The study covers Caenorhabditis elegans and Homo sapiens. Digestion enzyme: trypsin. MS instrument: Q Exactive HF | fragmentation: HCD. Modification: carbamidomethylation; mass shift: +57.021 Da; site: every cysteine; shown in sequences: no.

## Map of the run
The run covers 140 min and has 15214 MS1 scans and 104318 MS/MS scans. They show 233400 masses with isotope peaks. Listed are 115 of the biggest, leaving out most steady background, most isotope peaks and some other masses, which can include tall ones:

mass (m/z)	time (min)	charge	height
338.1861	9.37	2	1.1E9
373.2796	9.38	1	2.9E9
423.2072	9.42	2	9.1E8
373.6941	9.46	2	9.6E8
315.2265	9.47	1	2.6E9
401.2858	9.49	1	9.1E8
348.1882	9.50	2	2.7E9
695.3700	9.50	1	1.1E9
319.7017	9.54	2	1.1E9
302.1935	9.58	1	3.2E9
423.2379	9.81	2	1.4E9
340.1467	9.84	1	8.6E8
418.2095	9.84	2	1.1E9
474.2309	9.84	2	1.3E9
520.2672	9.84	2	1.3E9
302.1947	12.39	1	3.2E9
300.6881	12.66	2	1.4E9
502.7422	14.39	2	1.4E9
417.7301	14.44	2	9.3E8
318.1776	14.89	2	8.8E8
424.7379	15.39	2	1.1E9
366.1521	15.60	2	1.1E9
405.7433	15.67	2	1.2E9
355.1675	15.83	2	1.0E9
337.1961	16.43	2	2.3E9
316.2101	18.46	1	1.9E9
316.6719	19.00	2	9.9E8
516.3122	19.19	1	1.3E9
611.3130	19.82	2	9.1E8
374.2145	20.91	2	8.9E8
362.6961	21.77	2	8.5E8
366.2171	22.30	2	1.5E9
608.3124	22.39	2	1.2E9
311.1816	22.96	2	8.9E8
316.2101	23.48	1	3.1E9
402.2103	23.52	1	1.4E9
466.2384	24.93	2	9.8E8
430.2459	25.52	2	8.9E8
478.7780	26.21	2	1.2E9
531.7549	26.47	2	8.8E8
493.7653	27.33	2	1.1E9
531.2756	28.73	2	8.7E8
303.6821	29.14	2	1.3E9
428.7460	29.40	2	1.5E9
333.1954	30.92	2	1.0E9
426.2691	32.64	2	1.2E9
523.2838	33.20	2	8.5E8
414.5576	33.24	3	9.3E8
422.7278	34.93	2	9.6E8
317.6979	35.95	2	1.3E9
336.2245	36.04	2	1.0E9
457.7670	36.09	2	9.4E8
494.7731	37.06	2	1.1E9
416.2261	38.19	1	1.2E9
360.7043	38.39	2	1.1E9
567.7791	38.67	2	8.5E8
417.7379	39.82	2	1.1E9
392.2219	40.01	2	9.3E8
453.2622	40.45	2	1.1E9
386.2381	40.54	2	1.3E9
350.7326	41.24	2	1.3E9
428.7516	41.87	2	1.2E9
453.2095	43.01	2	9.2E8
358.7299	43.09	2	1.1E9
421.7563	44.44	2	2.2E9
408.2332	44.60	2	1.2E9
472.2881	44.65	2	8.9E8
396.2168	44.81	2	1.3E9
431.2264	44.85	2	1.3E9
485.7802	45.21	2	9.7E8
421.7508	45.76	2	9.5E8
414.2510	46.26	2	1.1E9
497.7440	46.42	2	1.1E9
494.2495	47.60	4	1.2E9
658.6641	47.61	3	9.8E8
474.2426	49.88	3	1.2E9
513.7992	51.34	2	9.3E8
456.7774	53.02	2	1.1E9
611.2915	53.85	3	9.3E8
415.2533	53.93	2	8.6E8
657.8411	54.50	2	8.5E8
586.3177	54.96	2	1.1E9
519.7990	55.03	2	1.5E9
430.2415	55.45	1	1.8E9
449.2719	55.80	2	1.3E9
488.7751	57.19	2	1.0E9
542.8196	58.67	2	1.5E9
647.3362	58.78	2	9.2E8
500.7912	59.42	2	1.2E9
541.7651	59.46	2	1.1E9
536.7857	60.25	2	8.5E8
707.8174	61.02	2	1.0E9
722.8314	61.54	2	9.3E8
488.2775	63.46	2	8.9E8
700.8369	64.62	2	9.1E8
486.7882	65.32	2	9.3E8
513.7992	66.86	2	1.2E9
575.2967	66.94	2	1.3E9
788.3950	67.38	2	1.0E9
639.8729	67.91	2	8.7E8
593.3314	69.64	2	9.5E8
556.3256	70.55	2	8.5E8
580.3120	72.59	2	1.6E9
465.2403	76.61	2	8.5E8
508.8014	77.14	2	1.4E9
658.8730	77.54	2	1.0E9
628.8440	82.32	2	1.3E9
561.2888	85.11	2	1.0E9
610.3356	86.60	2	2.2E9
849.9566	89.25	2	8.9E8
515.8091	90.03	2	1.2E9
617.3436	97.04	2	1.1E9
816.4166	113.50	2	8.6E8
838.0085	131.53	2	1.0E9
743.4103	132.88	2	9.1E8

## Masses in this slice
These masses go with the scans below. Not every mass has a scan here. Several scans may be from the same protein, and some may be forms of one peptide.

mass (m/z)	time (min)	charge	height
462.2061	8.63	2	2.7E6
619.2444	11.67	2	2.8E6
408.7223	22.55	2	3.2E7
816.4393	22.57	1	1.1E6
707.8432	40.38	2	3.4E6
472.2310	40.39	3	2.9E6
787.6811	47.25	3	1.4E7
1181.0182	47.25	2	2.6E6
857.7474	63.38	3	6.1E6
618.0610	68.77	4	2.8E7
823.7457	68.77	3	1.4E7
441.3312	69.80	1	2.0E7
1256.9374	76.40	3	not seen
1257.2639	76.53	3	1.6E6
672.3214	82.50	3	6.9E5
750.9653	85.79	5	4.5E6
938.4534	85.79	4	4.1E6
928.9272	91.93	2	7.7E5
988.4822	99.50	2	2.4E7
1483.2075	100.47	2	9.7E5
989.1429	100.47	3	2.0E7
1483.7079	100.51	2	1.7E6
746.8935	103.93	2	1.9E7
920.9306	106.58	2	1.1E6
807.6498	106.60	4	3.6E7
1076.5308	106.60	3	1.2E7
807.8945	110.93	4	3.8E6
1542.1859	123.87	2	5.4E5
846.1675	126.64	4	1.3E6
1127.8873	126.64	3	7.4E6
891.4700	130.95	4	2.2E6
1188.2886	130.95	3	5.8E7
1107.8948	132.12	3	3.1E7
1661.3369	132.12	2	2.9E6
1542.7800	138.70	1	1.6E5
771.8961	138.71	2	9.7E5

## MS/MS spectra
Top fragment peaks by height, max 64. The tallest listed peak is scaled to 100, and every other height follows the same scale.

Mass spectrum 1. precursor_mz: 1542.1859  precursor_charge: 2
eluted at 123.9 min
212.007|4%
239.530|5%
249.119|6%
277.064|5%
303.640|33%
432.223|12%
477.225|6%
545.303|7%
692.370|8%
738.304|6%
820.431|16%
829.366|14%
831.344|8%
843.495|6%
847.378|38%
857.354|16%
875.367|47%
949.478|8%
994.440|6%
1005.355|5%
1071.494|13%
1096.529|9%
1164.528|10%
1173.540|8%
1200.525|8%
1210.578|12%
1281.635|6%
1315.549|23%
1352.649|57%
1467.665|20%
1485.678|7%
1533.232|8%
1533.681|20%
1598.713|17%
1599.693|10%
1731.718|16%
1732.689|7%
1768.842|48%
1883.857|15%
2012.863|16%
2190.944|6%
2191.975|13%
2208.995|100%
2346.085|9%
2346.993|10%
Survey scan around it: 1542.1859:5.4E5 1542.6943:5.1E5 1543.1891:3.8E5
Peptide candidates:
- FTLDCTHPVEDGIMDAANFEQFLQER (probable, 90%)
Source protein: Large ribosomal subunit protein eL22 (RPL22, P35268, Homo sapiens)
Peak labels:
  249.119 b2+
  432.223 y3+
  477.225 b4+
  545.303 y4+
  692.370 y5+
  738.304 b6+
  820.431 y6+
  847.378 a7+
  857.354 b7-H2O+
  875.367 b7+
  949.478 y7+
  994.440 b18++
  1071.494 b9+
  1096.529 y8+
  1164.528 y20-H2O++
  1173.540 y20++
  1200.525 b10+
  1210.578 y9+
  1281.635 y10+
  1315.549 b11+
  1352.649 y11+
  1467.665 y12+
  1485.678 b13+
  1533.681 prec-NH3++
  1598.713 y13+
  1731.718 b15+
  1768.842 y15+
  1883.857 y16+
  2012.863 y17+
  2191.975 y19-NH3+
  2208.995 y19+
  2346.085 y20+

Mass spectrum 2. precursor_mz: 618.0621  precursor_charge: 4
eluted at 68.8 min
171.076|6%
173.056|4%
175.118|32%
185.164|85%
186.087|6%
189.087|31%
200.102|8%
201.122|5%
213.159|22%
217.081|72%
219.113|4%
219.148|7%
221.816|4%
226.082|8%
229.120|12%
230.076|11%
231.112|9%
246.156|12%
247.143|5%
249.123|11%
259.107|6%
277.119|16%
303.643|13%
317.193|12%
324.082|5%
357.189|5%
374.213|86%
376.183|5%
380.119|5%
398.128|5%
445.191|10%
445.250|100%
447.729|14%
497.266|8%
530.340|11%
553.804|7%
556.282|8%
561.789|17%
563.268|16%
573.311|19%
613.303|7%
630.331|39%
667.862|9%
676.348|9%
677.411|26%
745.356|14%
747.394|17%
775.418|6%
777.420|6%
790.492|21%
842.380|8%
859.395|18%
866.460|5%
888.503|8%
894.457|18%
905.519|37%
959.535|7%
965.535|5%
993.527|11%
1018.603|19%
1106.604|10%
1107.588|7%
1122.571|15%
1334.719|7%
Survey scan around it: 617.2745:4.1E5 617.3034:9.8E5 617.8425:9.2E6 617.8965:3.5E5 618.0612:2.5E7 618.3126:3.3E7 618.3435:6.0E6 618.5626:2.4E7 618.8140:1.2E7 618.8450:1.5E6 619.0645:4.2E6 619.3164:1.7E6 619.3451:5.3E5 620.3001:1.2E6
Peptide candidates:
- LVPGRHDIAFVEFENDGQAGAAR (confident, 99%)
Source protein: U2 small nuclear ribonucleoprotein B'' (SNRPB2, P08579, Homo sapiens)
Peak labels:
  173.056 int(DG)
  175.118 y1+
  185.164 a2+
  186.087 int(GQ)
  200.102 int(QA)
  201.122 int(DI-CO)
  213.159 b2+
  219.113 int(AF)
  219.148 int(FV-CO)
  229.120 int(DI)
  230.076 int(ND)
  246.156 y2+
  247.143 int(FV)
  249.123 int(EF-CO)
  259.107 int(EF-H2O)
  277.119 int(EF)
  317.193 y3+
  357.189 y4-NH3+
  374.213 y4+
  376.183 int(FVE)
  445.250 y5+
  553.804 b10++
  556.282 y6-NH3+
  563.268 int(PGRHD)
  573.311 y6+
  613.303 y7-NH3+
  630.331 y7+
  667.862 b12++
  676.348 int(PGRHDI)
  745.356 y8+
  775.418 b7+
  842.380 y9-NH3+
  859.395 y9+
  888.503 b8+
  959.535 b9+
  1106.604 b10+
  1334.719 b12+

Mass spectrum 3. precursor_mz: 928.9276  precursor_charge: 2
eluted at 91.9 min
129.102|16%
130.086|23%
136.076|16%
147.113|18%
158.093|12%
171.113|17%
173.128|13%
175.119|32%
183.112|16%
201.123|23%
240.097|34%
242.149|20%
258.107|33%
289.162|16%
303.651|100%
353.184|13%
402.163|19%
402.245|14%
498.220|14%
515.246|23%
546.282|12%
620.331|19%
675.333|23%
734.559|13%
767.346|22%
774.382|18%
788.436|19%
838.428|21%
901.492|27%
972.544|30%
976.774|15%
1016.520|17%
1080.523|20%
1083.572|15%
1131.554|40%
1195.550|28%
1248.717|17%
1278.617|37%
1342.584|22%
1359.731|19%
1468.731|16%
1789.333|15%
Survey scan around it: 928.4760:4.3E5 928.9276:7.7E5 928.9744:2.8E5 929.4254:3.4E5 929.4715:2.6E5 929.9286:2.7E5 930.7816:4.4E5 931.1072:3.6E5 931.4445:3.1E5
Peptide candidates:
- LSENAFDLEAM(ox)SMLNR (possible, 55%)
- LSENAFDLEAMSM(ox)LNR (possible, 40%)
Source protein: Protein SON (SON, P18583, Homo sapiens)
Peak labels (first sequence):
  158.093 y1-NH3+
  173.128 a2+
  175.119 y1+
  183.112 b2-H2O+
  201.123 b2+
  289.162 y2+
  402.163 int(SENA)
  402.245 y3+
  498.220 b5-NH3+
  515.246 b5+
  767.346 y6+
  1016.520 y9-CH4SO+
  1080.523 y9+
  1131.554 y10-CH4SO+
  1195.550 y10+
  1278.617 y11-CH4SO+

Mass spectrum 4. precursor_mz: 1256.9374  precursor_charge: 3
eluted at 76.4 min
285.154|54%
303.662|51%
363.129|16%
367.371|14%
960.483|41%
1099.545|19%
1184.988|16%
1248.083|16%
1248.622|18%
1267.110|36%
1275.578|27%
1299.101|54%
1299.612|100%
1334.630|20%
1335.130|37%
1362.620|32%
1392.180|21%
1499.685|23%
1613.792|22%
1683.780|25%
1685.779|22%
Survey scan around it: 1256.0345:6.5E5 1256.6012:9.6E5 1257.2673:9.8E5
Peptide candidates:
- GINLSSGDQNLAPEIGM(ox)QEIALHSGEEPHAEEHLK with an M+2 precursor (probable, 85%)
Source protein: Protein SON (SON, P18583, Homo sapiens)
Peak labels:
  285.154 b3+
  960.483 y8+
  1099.545 b11+
  1267.110 y23-CH4SO++
  1275.578 y11+
  1299.101 y23++
  1299.612 y23++ 13C
  1334.630 y24++
  1335.130 y24++ 13C
  1362.620 y12+
  1499.685 y13+
  1683.780 y15+
  1685.779 b32++

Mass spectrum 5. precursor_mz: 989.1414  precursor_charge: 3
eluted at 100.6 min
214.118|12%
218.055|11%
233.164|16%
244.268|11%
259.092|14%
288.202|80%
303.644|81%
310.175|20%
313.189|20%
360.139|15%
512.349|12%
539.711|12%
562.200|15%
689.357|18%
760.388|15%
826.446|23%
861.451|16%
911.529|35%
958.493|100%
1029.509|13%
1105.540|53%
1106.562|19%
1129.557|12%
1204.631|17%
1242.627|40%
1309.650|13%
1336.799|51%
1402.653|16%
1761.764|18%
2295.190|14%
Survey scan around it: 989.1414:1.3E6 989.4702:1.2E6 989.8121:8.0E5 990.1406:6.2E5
Peptide candidates:
- DLLNRVDSDTLCTEEVFPTAGAGTDLR (probable, 90%)
Source protein: NADH-ubiquinone oxidoreductase 75 kDa subunit, mitochondrial (NDUFS1, P28331, Homo sapiens)
Peak labels:
  259.092 int(EE)
  288.202 y2+
  360.139 int(TEE)
  689.357 y7+
  760.388 y8+
  826.446 b7+
  861.451 y9+
  958.493 y10+
  1129.557 b10+
  1204.631 y12+
  1242.627 b11+
  1402.653 b12+
  1761.764 b15+

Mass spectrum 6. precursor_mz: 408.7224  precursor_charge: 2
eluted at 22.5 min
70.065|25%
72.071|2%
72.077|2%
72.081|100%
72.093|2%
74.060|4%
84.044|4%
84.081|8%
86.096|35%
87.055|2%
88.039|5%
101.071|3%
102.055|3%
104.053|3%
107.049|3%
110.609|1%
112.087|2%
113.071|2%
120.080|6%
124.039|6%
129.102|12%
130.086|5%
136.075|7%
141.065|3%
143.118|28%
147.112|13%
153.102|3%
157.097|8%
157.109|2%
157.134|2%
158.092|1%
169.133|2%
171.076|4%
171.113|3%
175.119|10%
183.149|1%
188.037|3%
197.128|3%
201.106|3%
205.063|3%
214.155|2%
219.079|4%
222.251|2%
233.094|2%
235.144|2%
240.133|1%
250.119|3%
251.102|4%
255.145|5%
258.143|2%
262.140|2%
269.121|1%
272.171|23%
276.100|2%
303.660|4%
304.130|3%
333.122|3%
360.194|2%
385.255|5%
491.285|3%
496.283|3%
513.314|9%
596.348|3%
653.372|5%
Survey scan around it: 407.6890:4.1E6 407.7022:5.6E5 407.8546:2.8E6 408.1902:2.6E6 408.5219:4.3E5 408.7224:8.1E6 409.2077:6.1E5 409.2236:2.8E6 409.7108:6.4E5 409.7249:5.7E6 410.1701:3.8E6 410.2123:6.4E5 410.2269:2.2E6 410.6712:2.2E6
Peptide candidates:
- VGM(ox)QIPR (confident, 99%)
Source protein: NADH-ubiquinone oxidoreductase 75 kDa subunit, mitochondrial (NDUFS1, P28331, Homo sapiens)
Peak labels:
  70.065 Imm-P
  72.081 Imm-V
  84.044 Imm-Q-NH3
  86.096 Imm-L/I
  101.071 Imm-Q
  104.053 Imm-M
  112.087 Imm-R-NH3
  129.102 a2+
  157.097 b2+
  157.109 y1-H2O+
  158.092 y1-NH3+
  175.119 y1+
  205.063 int(GM(ox))
  240.133 b3-CH4SO+
  255.145 y2-NH3+
  272.171 y2+
  276.100 int(M(ox)Q)
  304.130 b3+
  333.122 int(GM(ox)Q)
  385.255 y3+
  496.283 y4-NH3+
  513.314 y4+
  596.348 y5-CH4SO+
  653.372 y6-CH4SO+

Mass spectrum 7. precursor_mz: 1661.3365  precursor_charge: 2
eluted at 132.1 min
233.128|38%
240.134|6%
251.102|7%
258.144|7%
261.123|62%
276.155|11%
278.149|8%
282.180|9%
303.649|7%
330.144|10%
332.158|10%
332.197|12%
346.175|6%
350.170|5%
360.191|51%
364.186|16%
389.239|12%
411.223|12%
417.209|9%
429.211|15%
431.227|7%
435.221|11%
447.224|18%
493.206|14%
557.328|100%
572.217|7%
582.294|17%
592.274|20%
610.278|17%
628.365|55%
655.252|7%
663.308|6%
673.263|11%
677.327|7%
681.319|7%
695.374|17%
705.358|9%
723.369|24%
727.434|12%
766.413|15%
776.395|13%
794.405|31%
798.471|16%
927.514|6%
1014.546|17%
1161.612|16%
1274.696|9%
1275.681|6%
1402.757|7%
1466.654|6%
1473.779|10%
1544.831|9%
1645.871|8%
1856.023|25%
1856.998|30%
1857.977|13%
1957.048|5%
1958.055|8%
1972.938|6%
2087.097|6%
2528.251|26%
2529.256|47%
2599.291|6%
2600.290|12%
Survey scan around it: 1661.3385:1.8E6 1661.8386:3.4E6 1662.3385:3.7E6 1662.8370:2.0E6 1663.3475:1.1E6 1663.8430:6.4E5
Peptide candidates:
- PYVSYLAPESEETPLTAAQLFSEAVAPAIEK (confident, 98%)
Source protein: Large ribosomal subunit protein mL41 (MRPL41, Q8IXM3, Homo sapiens)
Peak labels:
  233.128 a2+
  240.134 int(APA)
  251.102 int(SY)
  258.144 y2-H2O+
  261.123 b2+
  276.155 y2+
  282.180 int(LAP)
  332.158 int(YVS-H2O)
  332.197 a3+
  346.175 int(SYL-H2O)
  350.170 int(YVS)
  360.191 b3+
  364.186 int(SYL)
  389.239 y3+
  411.223 int(LAPE)
  429.211 b4-H2O+
  435.221 int(SYLA)
  447.224 b4+
  557.328 y5+
  572.217 int(PESEE)
  582.294 a5+
  592.274 b5-H2O+
  610.278 b5+
  628.365 y6+
  673.263 int(PESEET)
  695.374 a6+
  705.358 b6-H2O+
  723.369 b6+
  727.434 y7+
  766.413 a7+
  776.395 b7-H2O+
  794.405 b7+
  798.471 y8+
  927.514 y9+
  1014.546 y10+
  1161.612 y11+
  1274.696 y12+
  1402.757 y13+
  1466.654 b13+
  1473.779 y14+
  1544.831 y15+
  1645.871 y16+
  1856.023 y18+
  1957.048 y19+
  1958.055 y19+ 13C
  2528.251 y24+
  2529.256 y24+ 13C
  2599.291 y25+
  2600.290 y25+ 13C

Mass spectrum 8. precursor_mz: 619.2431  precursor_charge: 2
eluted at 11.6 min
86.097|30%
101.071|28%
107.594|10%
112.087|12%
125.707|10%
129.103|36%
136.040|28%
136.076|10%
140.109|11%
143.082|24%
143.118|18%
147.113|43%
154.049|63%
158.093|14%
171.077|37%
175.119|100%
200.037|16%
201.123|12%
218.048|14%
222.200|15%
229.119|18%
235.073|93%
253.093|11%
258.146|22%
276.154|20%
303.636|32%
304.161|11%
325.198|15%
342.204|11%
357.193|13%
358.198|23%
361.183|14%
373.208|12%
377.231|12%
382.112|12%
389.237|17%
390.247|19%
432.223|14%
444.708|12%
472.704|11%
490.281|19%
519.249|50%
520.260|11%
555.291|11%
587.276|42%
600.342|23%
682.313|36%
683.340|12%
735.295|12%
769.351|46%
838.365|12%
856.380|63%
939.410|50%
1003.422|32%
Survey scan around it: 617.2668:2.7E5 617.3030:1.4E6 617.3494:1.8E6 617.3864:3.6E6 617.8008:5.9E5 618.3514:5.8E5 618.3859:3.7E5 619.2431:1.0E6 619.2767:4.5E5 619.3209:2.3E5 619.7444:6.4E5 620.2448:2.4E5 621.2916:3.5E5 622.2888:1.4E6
Peptide candidates:
- SM(ox)M(ox)SSYSAADR (confident, 99%)
Source protein: Protein SON (SON, P18583, Homo sapiens)
Peak labels:
  112.087 Imm-R-NH3
  136.076 Imm-Y
  158.093 y1-NH3+
  171.077 b2-CH4SO+
  175.119 y1+
  235.073 b2+
  361.183 y3+
  382.112 b3+
  432.223 y4+
  519.249 y5+
  682.313 y6+
  769.351 y7+
  838.365 y8-H2O+
  856.380 y8+
  1003.422 y9+

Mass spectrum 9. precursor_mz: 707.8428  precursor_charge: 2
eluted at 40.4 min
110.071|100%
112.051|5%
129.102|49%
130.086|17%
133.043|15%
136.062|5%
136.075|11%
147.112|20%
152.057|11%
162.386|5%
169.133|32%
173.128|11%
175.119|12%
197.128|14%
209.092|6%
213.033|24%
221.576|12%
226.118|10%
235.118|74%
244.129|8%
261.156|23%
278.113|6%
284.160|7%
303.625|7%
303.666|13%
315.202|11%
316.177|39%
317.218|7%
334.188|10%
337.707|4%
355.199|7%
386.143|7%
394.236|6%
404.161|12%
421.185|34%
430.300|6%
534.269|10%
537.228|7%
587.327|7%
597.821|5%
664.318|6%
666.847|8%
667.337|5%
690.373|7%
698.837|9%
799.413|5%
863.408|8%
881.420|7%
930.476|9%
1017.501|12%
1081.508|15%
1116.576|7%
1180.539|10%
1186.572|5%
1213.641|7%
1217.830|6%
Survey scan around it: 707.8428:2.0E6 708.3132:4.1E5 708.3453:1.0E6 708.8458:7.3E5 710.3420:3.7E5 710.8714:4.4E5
Peptide candidates:
- HPVSALM(ox)EICNK (confident, 99%)
Source protein: Protein SON (SON, P18583, Homo sapiens)
Peak labels:
  110.071 Imm-H
  129.102 y1-H2O+
  130.086 y1-NH3+
  133.043 Imm-C(cam)
  147.112 y1+
  169.133 int(PV-CO)
  197.128 int(PV)
  235.118 b2+
  244.129 y2-NH3+
  261.156 y2+
  284.160 int(PVS)
  316.177 b3-H2O+
  334.188 b3+
  355.199 int(PVSA)
  404.161 y3-NH3+
  421.185 y3+
  534.269 y4+
  587.327 b6-H2O+
  698.837 prec-H2O++
  863.408 b8-H2O+
  881.420 b8+
  930.476 y8-CH4SO+
  1017.501 y9-CH4SO+
  1081.508 y9+
  1116.576 y10-CH4SO+

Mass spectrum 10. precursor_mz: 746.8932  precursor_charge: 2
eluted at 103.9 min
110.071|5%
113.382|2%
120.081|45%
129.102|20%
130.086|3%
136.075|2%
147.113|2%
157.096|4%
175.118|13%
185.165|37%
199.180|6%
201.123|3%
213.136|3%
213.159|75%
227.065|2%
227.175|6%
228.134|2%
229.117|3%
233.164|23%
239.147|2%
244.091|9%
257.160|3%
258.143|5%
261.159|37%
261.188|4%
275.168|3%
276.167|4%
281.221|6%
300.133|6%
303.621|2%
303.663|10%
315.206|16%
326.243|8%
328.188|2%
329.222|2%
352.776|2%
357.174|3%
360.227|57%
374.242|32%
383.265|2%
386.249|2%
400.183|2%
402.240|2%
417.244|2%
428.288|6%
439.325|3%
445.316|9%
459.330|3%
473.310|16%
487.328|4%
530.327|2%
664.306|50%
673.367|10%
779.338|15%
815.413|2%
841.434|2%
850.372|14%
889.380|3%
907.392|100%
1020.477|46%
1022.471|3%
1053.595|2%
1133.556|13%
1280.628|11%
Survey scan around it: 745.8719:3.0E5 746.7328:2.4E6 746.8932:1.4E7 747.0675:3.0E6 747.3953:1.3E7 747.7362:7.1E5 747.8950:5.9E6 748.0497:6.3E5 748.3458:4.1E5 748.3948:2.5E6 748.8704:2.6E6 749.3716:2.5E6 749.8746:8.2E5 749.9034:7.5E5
Peptide candidates: no peptide assigned

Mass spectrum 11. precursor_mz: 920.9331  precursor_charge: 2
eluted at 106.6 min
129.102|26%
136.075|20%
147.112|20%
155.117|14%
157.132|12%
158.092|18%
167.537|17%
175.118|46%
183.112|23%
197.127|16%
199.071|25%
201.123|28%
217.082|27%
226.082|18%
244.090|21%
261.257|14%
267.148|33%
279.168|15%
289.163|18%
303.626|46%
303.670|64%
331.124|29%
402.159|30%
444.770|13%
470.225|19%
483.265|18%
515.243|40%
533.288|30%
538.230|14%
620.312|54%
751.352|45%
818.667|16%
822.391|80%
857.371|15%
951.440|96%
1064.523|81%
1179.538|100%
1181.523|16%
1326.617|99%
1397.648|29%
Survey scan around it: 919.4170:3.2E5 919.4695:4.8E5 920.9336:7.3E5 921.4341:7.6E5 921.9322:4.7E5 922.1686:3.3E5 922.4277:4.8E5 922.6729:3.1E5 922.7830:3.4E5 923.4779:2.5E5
Peptide candidates:
- LSENAFDLEAMSMLNR (confident, 99%)
Source protein: Protein SON (SON, P18583, Homo sapiens)
Peak labels:
  158.092 y1-NH3+
  175.118 y1+
  183.112 b2-H2O+
  199.071 int(SE-H2O)
  201.123 b2+
  217.082 int(SE)
  226.082 int(EN-H2O)
  244.090 int(EN)
  289.163 y2+
  331.124 int(SEN)
  402.159 int(SENA)
  515.243 b5+
  533.288 y4+
  620.312 y5+
  751.352 y6+
  822.391 y7+
  951.440 y8+
  1064.523 y9+
  1179.538 y10+
  1326.617 y11+
  1397.648 y12+

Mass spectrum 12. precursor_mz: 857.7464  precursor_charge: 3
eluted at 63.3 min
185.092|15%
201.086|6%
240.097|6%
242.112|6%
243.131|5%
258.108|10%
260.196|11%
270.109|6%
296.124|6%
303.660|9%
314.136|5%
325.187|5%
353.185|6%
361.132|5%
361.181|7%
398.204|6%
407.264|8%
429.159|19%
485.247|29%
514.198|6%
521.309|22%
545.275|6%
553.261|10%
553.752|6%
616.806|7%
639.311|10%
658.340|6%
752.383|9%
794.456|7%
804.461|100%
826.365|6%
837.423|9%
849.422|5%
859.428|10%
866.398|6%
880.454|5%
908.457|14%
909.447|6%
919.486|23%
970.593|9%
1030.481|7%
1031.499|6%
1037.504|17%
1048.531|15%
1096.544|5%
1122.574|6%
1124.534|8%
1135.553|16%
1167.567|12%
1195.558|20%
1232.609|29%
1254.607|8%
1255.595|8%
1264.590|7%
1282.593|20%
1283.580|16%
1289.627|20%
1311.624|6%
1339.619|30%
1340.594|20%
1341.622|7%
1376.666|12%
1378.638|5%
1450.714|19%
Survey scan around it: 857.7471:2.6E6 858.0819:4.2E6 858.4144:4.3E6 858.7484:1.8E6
Peptide candidates:
- AGEARPGPTAESASGPSEDPSVNFLK (confident, 99%)
Source protein: Sequestosome-1 (SQSTM1, Q13501, Homo sapiens)
Peak labels:
  185.092 int(PS)
  201.086 int(EA)
  240.097 b3-H2O+
  242.112 int(SGP)
  243.131 b5++
  258.108 b3+
  260.196 y2+
  296.124 int(PSE-H2O)
  314.136 int(PSE)
  398.204 int(PSVN)
  407.264 y3+
  429.159 int(PSED)
  485.247 b5+
  521.309 y4+
  553.261 int(PGPTAE)
  616.806 y11++
  639.311 b7+
  804.461 y7+
  837.423 b9+
  908.457 b10+
  909.447 y18-H2O++
  919.486 y8+
  1031.499 y9-NH3+
  1037.504 b11+
  1048.531 y9+
  1124.534 b12+
  1135.553 y10+
  1167.567 a13+
  1195.558 b13+
  1232.609 y11+
  1254.607 a14+
  1264.590 b14-H2O+
  1282.593 b14+
  1289.627 y12+
  1311.624 a15+
  1339.619 b15+
  1376.666 y13+

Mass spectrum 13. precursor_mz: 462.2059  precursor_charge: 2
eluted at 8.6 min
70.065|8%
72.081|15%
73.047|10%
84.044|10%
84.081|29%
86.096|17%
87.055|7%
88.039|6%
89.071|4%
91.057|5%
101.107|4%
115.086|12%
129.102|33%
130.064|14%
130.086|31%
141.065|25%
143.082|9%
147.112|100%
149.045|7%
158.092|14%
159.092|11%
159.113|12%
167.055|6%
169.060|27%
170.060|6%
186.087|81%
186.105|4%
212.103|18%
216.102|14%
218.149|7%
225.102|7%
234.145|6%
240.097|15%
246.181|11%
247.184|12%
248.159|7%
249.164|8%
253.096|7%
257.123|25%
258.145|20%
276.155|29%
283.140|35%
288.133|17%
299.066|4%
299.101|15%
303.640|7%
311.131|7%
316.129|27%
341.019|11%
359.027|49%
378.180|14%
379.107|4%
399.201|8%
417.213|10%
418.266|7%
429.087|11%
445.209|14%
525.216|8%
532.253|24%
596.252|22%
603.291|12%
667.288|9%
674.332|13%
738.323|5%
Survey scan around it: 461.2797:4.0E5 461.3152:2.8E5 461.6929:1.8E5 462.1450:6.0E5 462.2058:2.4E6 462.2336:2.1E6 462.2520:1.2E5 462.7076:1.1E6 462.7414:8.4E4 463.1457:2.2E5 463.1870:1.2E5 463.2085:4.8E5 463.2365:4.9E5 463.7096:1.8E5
Peptide candidates:
- ANAAAM(ox)CAK (confident, 99%)
Source protein: Protein SON (SON, P18583, Homo sapiens)
Peak labels:
  84.081 Imm-K-NH3
  87.055 Imm-N
  101.107 Imm-K
  129.102 y1-H2O+
  130.086 y1-NH3+
  147.112 y1+
  158.092 a2+
  169.060 b2-NH3+
  186.087 b2+
  218.149 y2+
  240.097 b3-NH3+
  257.123 b3+
  311.131 b4-NH3+
  378.180 y3+
  379.107 int(AM(ox)C)
  399.201 b5+
  525.216 y4+
  532.253 y5-CH4SO+
  596.252 y5+
  603.291 y6-CH4SO+
  667.288 y6+
  674.332 y7-CH4SO+
  738.323 y7+

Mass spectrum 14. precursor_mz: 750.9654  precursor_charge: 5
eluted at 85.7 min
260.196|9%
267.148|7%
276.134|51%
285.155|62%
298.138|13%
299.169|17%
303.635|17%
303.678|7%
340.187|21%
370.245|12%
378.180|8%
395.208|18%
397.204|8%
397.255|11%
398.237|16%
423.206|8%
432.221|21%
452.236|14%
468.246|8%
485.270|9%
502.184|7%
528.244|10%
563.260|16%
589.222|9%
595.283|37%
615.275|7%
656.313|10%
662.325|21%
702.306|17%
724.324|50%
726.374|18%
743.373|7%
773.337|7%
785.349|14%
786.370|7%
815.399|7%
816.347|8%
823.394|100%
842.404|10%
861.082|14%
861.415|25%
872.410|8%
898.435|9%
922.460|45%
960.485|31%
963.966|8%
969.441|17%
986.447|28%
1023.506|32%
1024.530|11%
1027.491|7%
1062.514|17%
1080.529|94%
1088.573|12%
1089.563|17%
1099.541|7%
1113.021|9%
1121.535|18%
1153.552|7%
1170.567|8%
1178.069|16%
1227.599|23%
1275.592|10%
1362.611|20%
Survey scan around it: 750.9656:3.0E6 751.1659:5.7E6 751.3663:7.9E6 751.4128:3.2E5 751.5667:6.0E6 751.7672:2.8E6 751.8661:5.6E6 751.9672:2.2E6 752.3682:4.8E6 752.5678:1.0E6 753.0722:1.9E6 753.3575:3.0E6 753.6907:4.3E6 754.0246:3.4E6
Peptide candidates:
- GINLSSGDQNLAPEIGMQEIALHSGEEPHAEEHLK (confident, 99%)
Source protein: Protein SON (SON, P18583, Homo sapiens)
Peak labels:
  260.196 y2+
  267.148 b3-H2O+
  285.155 b3+
  298.138 int(APE)
  299.169 int(NLA)
  340.187 int(PEI)
  370.245 a4+
  397.204 int(PEIG)
  397.255 y3+
  398.237 b4+
  432.221 y7++
  468.246 b5-NH3+
  485.270 b5+
  528.244 int(PEIGM)
  726.374 y6+
  842.404 y15++
  861.082 y23+++
  861.415 y23+++ 13C
  872.410 b9+
  922.460 y25+++
  960.485 y8+
  986.447 b10+
  1027.491 y18++
  1099.541 b11+
  1113.021 y20-NH3++
  1121.535 y20++
  1153.552 b12-NH3+
  1170.567 b12+
  1178.069 y21++
  1275.592 y11+
  1362.611 y12+
Looks chimeric with: AGFFGTVVEYGAER, charge 2, m/z 751.87; its peaks: b3+ 276.134, y5+ 595.283, y6+ 724.324, y7+ 823.394, y9+ 1023.506, y10+ 1080.529, y11+ 1227.599

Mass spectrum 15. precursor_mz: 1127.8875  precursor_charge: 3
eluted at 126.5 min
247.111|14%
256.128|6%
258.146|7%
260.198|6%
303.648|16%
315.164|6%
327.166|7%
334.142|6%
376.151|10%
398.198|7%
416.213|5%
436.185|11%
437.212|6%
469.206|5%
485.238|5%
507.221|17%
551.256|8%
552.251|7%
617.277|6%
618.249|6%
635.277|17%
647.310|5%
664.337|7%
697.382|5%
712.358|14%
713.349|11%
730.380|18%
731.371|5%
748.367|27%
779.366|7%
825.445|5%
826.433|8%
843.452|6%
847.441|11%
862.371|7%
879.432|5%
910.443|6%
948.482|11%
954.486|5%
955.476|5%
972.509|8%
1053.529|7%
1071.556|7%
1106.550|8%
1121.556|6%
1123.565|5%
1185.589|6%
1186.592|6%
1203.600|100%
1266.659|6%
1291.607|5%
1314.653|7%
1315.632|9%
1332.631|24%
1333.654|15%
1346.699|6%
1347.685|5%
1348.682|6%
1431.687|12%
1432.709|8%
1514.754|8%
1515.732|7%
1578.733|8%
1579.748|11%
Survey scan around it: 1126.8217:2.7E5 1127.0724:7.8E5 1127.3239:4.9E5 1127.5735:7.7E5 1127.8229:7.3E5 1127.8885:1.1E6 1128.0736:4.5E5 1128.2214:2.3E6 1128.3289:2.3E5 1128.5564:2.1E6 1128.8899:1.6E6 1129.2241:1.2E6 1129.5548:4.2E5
Peptide candidates:
- TATAASNLIEVFVDGQSVM(ox)VEPGTTVLQACEK (confident, 99%)
Source protein: NADH-ubiquinone oxidoreductase 75 kDa subunit, mitochondrial (NDUFS1, P28331, Homo sapiens)
Peak labels:
  247.111 int(VM(ox))
  256.128 b3-H2O+
  258.146 y2-H2O+
  315.164 int(SNL)
  327.166 b4-H2O+
  334.142 int(SVM(ox))
  376.151 int(M(ox)VE)
  398.198 b5-H2O+
  416.213 b5+
  436.185 y3+
  485.238 b6-H2O+
  507.221 y4+
  617.277 b7+
  618.249 y5-NH3+
  635.277 y5+
  712.358 b8-H2O+
  713.349 b8-NH3+
  730.380 b8+
  748.367 y6+
  825.445 b9-H2O+
  826.433 b9-NH3+
  843.452 b9+
  847.441 y7+
  948.482 y8+
  954.486 b10-H2O+
  955.476 b10-NH3+
  972.509 b10+
  1071.556 b11+
  1106.550 y10+
  1185.589 y11-H2O+
  1186.592 y11-NH3+
  1203.600 y11+
  1314.653 y12-H2O+
  1315.632 y12-NH3+
  1332.631 y12+
  1431.687 y13+
  1432.709 b14+
  1514.754 y14-CH4SO+
  1578.733 y14+
  1579.748 y14+ 13C

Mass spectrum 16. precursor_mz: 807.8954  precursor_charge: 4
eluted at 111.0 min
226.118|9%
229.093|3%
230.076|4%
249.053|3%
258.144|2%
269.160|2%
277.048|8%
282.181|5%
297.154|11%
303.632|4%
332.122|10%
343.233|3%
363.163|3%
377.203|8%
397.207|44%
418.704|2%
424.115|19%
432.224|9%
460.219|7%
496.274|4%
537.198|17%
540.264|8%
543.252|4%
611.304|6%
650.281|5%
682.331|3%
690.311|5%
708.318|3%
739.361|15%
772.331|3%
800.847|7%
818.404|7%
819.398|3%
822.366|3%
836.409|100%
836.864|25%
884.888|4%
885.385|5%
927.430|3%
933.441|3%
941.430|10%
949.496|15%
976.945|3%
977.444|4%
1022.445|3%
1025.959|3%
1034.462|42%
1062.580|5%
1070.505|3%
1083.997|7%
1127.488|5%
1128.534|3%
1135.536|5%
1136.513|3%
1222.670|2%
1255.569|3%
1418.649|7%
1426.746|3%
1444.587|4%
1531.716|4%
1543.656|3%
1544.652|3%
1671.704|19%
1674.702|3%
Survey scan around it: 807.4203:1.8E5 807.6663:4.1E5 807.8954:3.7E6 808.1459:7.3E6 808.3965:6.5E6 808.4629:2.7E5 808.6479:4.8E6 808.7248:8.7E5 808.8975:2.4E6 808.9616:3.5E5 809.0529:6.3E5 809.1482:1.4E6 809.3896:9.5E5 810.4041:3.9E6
Peptide candidates: unknown

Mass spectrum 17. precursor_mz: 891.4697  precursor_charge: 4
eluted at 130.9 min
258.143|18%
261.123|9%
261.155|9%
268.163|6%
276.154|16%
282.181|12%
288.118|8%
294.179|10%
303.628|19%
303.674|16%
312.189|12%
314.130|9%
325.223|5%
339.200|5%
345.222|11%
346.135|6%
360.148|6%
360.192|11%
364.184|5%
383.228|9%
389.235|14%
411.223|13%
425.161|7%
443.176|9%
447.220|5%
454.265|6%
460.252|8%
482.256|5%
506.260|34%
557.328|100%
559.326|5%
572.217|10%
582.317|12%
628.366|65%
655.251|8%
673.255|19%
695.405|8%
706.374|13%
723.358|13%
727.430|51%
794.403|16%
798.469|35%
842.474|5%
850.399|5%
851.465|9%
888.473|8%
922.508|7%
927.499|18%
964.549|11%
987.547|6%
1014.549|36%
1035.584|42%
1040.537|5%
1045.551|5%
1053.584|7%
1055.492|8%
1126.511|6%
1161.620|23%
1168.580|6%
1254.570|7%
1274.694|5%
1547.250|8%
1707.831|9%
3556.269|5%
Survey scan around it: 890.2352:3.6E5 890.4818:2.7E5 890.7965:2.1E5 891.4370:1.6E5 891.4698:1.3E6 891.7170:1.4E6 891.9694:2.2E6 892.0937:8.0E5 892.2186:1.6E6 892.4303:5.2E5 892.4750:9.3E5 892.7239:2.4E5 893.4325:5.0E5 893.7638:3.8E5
Against scan 7, the neutral mass is about 241.19 Da heavier. The peaks in common include that scan's y5+, y6+, y7+, y8+, y9+, y10+, y11+ and y12+. Shifted by that mass: scan 7's b5+ to 851.465 (b7+ here), b6+ to 964.549 (b8+ here), b7+ to 1035.584 (b9+ here), b13+ to 1707.831 (b15+ here).
Peptide candidates:
- LKPYVSYLAPESEETPLTAAQLFSEAVAPAIEK (probable, 90%)
Source protein: Large ribosomal subunit protein mL41 (MRPL41, Q8IXM3, Homo sapiens)
Peak labels:
  258.143 y2-H2O+
  261.123 int(PY)
  268.163 int(VAP)
  276.154 y2+
  282.181 int(LAP)
  288.118 int(SEA)
  294.179 int(TPL-H2O)
  312.189 int(TPL)
  339.200 int(AVAP)
  360.192 int(PYV)
  364.184 int(SYL)
  383.228 int(PLTA)
  389.235 y3+
  411.223 int(LAPE)
  443.176 int(PESE)
  447.220 int(PYVS)
  454.265 int(PLTAA)
  460.252 int(AQLF)
  557.328 y5+
  572.217 int(PESEE)
  628.366 y6+
  727.430 y7+
  798.469 y8+
  851.465 b7+
  927.499 y9+
  964.549 b8+
  1014.549 y10+
  1035.584 b9+
  1045.551 b19++
  1161.620 y11+
  1274.694 y12+
  1707.831 b15+

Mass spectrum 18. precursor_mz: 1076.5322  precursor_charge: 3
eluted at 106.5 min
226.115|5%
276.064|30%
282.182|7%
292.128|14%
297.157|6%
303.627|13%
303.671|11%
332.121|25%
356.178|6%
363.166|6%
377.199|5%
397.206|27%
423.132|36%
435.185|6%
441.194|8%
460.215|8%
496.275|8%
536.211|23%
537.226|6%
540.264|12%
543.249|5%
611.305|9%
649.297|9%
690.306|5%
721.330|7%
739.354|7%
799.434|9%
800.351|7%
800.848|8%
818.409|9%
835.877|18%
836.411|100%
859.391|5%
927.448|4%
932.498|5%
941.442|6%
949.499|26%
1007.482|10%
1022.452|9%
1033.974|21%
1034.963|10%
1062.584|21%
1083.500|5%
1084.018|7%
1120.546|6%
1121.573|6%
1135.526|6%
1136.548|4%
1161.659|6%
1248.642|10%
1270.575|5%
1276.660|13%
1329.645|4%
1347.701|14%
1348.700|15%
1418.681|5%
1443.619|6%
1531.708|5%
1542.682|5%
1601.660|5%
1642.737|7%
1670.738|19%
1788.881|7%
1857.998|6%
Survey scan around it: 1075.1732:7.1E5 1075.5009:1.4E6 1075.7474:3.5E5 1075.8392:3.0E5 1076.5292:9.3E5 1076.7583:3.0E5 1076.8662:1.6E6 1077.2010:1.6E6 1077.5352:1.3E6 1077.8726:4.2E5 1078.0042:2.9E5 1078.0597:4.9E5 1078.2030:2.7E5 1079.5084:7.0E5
Peptide candidates:
- DCFIIYQGHHGDVGAPIADVILPGAAYTEK (confident, 99%)
Source protein: NADH-ubiquinone oxidoreductase 75 kDa subunit, mitochondrial (NDUFS1, P28331, Homo sapiens)
Peak labels:
  276.064 b2+
  282.182 int(API)
  292.128 int(YQ)
  297.157 int(PGAA)
  363.166 int(GAAY)
  377.199 y3+
  397.206 int(PIAD)
  423.132 b3+
  460.215 int(PGAAY)
  496.275 int(PIADV)
  536.211 b4+
  540.264 y4+
  611.305 y5+
  649.297 b5+
  739.354 y7+
  800.351 b14++
  800.848 b14++ 13C
  818.409 y8-H2O+
  835.877 b15++
  836.411 y8+
  949.499 y9+
  1033.974 b19++
  1062.584 y10+
  1083.500 b20++
  1161.659 y11+
  1276.660 y12+
  1347.701 y13+
  1348.700 y13+ 13C
  1443.619 b12+
  1542.682 b13+
  1642.737 a15+
  1670.738 b15+

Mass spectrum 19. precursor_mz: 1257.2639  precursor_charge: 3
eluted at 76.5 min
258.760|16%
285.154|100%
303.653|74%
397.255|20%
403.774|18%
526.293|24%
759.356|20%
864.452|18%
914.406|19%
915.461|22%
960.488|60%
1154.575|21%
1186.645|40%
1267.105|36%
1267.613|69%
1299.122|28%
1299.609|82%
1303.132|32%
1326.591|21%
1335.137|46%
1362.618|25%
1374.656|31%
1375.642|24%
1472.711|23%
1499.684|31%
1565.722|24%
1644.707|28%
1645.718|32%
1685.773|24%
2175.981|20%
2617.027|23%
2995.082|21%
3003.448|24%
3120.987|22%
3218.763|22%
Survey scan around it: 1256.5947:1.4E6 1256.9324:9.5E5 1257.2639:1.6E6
Peptide candidates:
- GINLSSGDQNLAPEIGM(ox)Q(deam)EIALHSGEEPHAEEHLK with an M+2 precursor (probable, 85%)
Source protein: Protein SON (SON, P18583, Homo sapiens)
Peak labels:
  285.154 b3+
  397.255 y3+
  526.293 y4+
  960.488 y8+
  1267.105 b25-NH3++
  1267.613 b13+
  1299.609 y23++
  1303.132 y24-CH4SO++
  1335.137 y24++
  1362.618 y12+
  1499.684 y13+
  1685.773 y31++

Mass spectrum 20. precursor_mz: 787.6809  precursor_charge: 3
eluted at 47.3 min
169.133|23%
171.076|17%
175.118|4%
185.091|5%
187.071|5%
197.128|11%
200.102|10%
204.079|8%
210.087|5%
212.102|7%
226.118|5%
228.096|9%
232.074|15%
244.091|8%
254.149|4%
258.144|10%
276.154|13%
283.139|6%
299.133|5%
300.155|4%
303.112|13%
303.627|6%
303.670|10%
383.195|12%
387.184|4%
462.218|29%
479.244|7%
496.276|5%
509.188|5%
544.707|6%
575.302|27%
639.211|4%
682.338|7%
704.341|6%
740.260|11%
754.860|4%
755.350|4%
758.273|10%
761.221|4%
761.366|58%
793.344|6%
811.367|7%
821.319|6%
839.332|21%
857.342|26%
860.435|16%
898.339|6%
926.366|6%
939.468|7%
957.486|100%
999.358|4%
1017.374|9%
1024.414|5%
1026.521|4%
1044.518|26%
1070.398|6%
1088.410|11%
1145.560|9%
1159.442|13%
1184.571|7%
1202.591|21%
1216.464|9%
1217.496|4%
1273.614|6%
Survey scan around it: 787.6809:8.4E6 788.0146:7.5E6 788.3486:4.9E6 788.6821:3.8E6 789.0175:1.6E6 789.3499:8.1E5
Peptide candidates:
- EM(ox)EHNTVCAAGTSPVGEIGEEK (confident, 99%)
Source protein: Protein SON (SON, P18583, Homo sapiens)
Peak labels:
  169.133 int(PV-CO)
  185.091 int(SP)
  187.071 int(GE)
  197.128 int(PV)
  200.102 int(AAG)
  204.079 int(CA-CO)
  232.074 int(CA)
  254.149 int(PVG)
  258.144 y2-H2O+
  276.154 y2+
  300.155 int(GEI)
  303.112 int(CAA)
  387.184 y3-H2O+
  462.218 y4+
  479.244 y9++
  496.276 int(PVGEI)
  509.188 b8++
  544.707 b9++
  575.302 y5+
  639.211 b5-H2O+
  704.341 y6+
  740.260 b6-H2O+
  758.273 b6+
  761.366 y7+
  793.344 b7-CH4SO+
  839.332 b7-H2O+
  857.342 b7+
  860.435 y8+
  939.468 y9-H2O+
  957.486 y9+
  999.358 b8-H2O+
  1017.374 b8+
  1024.414 b9-CH4SO+
  1026.521 y10-H2O+
  1044.518 y10+
  1070.398 b9-H2O+
  1088.410 b9+
  1145.560 y11+
  1159.442 b10+
  1184.571 y12-H2O+
  1202.591 y12+
  1216.464 b11+
  1273.614 y13+

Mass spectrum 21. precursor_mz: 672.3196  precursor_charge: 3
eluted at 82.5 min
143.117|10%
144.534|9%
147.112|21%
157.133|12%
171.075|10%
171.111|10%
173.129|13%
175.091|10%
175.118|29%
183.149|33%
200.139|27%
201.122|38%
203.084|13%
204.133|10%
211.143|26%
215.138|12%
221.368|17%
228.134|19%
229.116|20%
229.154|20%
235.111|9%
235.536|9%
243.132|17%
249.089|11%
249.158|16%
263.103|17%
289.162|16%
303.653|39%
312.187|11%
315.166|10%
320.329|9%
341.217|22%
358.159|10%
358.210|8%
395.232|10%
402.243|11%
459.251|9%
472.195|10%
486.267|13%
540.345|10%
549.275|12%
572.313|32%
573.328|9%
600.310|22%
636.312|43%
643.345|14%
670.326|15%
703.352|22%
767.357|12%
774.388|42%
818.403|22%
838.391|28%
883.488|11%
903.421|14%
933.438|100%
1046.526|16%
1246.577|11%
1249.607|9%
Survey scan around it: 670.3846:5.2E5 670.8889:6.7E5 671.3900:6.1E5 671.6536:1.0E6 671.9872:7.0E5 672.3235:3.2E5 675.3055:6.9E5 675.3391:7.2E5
Peptide candidates:
- RLSENAFDLEAMSM(ox)LNR with an M+2 precursor (confident, 99%)
Source protein: Protein SON (SON, P18583, Homo sapiens)
Peak labels:
  175.118 y1+
  289.162 y2+
  358.159 int(DLE)
  402.243 y3+
  486.267 b4+
  549.275 y4+
  572.313 a5+
  600.310 b5+
  636.312 y5+
  703.352 y6-CH4SO+
  767.357 y6+
  774.388 y7-CH4SO+
  818.403 b7+
  838.391 y7+
  933.438 b8+
  1046.526 b9+

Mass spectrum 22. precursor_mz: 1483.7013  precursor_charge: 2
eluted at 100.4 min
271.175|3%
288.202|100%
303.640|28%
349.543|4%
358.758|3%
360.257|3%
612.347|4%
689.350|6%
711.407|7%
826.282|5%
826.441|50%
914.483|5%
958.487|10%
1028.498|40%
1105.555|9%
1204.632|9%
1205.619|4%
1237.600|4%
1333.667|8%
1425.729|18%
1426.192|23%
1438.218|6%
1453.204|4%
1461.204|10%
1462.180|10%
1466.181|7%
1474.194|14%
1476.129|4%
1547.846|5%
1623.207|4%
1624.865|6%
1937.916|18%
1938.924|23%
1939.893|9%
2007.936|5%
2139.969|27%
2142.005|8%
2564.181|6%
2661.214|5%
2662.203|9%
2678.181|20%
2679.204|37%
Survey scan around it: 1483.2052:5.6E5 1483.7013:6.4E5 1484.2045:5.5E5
Peptide candidates:
- DLLNRVDSDTLCTEEVFPTAGAGTDLR with an M+1 precursor (probable, 90%)
Source protein: NADH-ubiquinone oxidoreductase 75 kDa subunit, mitochondrial (NDUFS1, P28331, Homo sapiens)
Peak labels:
  271.175 y2-NH3+
  288.202 y2+
  612.347 b5+
  689.350 y7+
  711.407 b6+
  826.441 b7+
  958.487 y10+
  1028.498 b9+
  1105.555 y11+
  1204.632 y12+
  1333.667 y13+
  1474.194 prec-H2O++
  1937.916 y18+
  1938.924 y18+ 13C
  2007.936 b17+
  2139.969 y20+
  2661.214 b25-NH3+
  2662.203 b25-NH3+ 13C
  2678.181 b25+
  2679.204 b25+ 13C

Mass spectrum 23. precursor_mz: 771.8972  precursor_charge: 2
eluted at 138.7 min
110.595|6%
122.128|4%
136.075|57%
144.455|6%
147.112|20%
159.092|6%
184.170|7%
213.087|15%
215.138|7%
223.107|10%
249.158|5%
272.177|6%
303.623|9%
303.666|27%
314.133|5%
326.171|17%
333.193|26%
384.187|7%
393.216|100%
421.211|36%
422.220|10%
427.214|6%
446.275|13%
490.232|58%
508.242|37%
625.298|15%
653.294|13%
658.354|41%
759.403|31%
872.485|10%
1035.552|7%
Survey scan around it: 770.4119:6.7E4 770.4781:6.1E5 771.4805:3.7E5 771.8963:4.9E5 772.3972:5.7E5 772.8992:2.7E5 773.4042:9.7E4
Peptide candidates:
- RTYSYLTPDLWK (confident, 99%)
Source protein: Small ribosomal subunit protein uS5 (rps-2, P51403, Caenorhabditis elegans)
Peak labels:
  136.075 Imm-Y
  147.112 y1+
  159.092 Imm-W
  213.087 int(PD)
  215.138 int(LT)
  314.133 int(TPD)
  326.171 int(PDL)
  333.193 y2+
  384.187 b6-NH3++
  421.211 b3+
  427.214 int(LTPD)
  446.275 y3+
  490.232 b4-H2O+
  508.242 b4+
  653.294 b5-H2O+
  658.354 y5+
  759.403 y6+
  872.485 y7+
  1035.552 y8+

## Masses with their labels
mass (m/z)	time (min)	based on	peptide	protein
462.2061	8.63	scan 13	ANAAAM(ox)CAK	SON
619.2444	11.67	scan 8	SM(ox)M(ox)SSYSAADR	SON
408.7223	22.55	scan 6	VGM(ox)QIPR	NDUFS1
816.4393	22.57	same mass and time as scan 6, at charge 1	VGM(ox)QIPR	NDUFS1
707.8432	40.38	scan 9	HPVSALM(ox)EICNK	SON
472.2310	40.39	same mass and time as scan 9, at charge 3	HPVSALM(ox)EICNK	SON
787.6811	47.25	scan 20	EM(ox)EHNTVCAAGTSPVGEIGEEK	SON
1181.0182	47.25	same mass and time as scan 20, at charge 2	EM(ox)EHNTVCAAGTSPVGEIGEEK	SON
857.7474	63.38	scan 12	AGEARPGPTAESASGPSEDPSVNFLK	SQSTM1
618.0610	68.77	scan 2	LVPGRHDIAFVEFENDGQAGAAR	SNRPB2
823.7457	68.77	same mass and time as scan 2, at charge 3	LVPGRHDIAFVEFENDGQAGAAR	SNRPB2
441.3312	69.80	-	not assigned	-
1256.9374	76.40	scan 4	GINLSSGDQNLAPEIGM(ox)QEIALHSGEEPHAEEHLK with an M+2 precursor	SON
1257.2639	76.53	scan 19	GINLSSGDQNLAPEIGM(ox)Q(deam)EIALHSGEEPHAEEHLK with an M+2 precursor	SON
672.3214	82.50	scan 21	RLSENAFDLEAMSM(ox)LNR with an M+2 precursor	SON
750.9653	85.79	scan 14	GINLSSGDQNLAPEIGMQEIALHSGEEPHAEEHLK	SON
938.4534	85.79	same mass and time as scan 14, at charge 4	GINLSSGDQNLAPEIGMQEIALHSGEEPHAEEHLK	SON
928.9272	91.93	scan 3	LSENAFDLEAM(ox)SMLNR (site uncertain)	SON
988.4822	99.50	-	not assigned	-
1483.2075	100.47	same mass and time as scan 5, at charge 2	DLLNRVDSDTLCTEEVFPTAGAGTDLR	NDUFS1
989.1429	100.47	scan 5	DLLNRVDSDTLCTEEVFPTAGAGTDLR	NDUFS1
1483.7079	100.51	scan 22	DLLNRVDSDTLCTEEVFPTAGAGTDLR with an M+1 precursor	NDUFS1
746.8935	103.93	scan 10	not assigned	-
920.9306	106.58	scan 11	LSENAFDLEAMSMLNR	SON
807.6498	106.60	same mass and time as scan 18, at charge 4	DCFIIYQGHHGDVGAPIADVILPGAAYTEK	NDUFS1
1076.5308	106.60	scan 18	DCFIIYQGHHGDVGAPIADVILPGAAYTEK	NDUFS1
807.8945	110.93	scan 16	not assigned	-
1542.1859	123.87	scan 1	FTLDCTHPVEDGIMDAANFEQFLQER	RPL22
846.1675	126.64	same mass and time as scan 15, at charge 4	TATAASNLIEVFVDGQSVM(ox)VEPGTTVLQACEK	NDUFS1
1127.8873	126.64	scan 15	TATAASNLIEVFVDGQSVM(ox)VEPGTTVLQACEK	NDUFS1
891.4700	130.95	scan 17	LKPYVSYLAPESEETPLTAAQLFSEAVAPAIEK	MRPL41
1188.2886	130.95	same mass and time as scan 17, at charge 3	LKPYVSYLAPESEETPLTAAQLFSEAVAPAIEK	MRPL41
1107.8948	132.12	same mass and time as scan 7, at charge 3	PYVSYLAPESEETPLTAAQLFSEAVAPAIEK	MRPL41
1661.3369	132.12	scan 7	PYVSYLAPESEETPLTAAQLFSEAVAPAIEK	MRPL41
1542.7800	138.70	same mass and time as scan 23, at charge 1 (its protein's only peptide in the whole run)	RTYSYLTPDLWK	rps-2 (rests on one peptide)
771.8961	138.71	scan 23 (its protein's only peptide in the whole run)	RTYSYLTPDLWK	rps-2 (rests on one peptide)

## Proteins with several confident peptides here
- Scans 3, 4, 8, 9, 11, 13, 14, 19, 20 and 21: 7 peptides of Protein SON (SON, P18583, Homo sapiens). These scans cover residues 1091-1101, 1486-1520, 1544-1565, 2064-2072, 2236-2252 and 2371-2382 of its 2426 residues.
- Scans 5, 6, 15, 18 and 22: 4 peptides of NADH-ubiquinone oxidoreductase 75 kDa subunit, mitochondrial (NDUFS1, P28331, Homo sapiens). These scans cover residues 24-62, 356-382 and 563-592 of its 727 residues.
- Scans 7 and 17: 2 peptides of Large ribosomal subunit protein mL41 (MRPL41, Q8IXM3, Homo sapiens). These scans cover residues 70-102 of its 137 residues.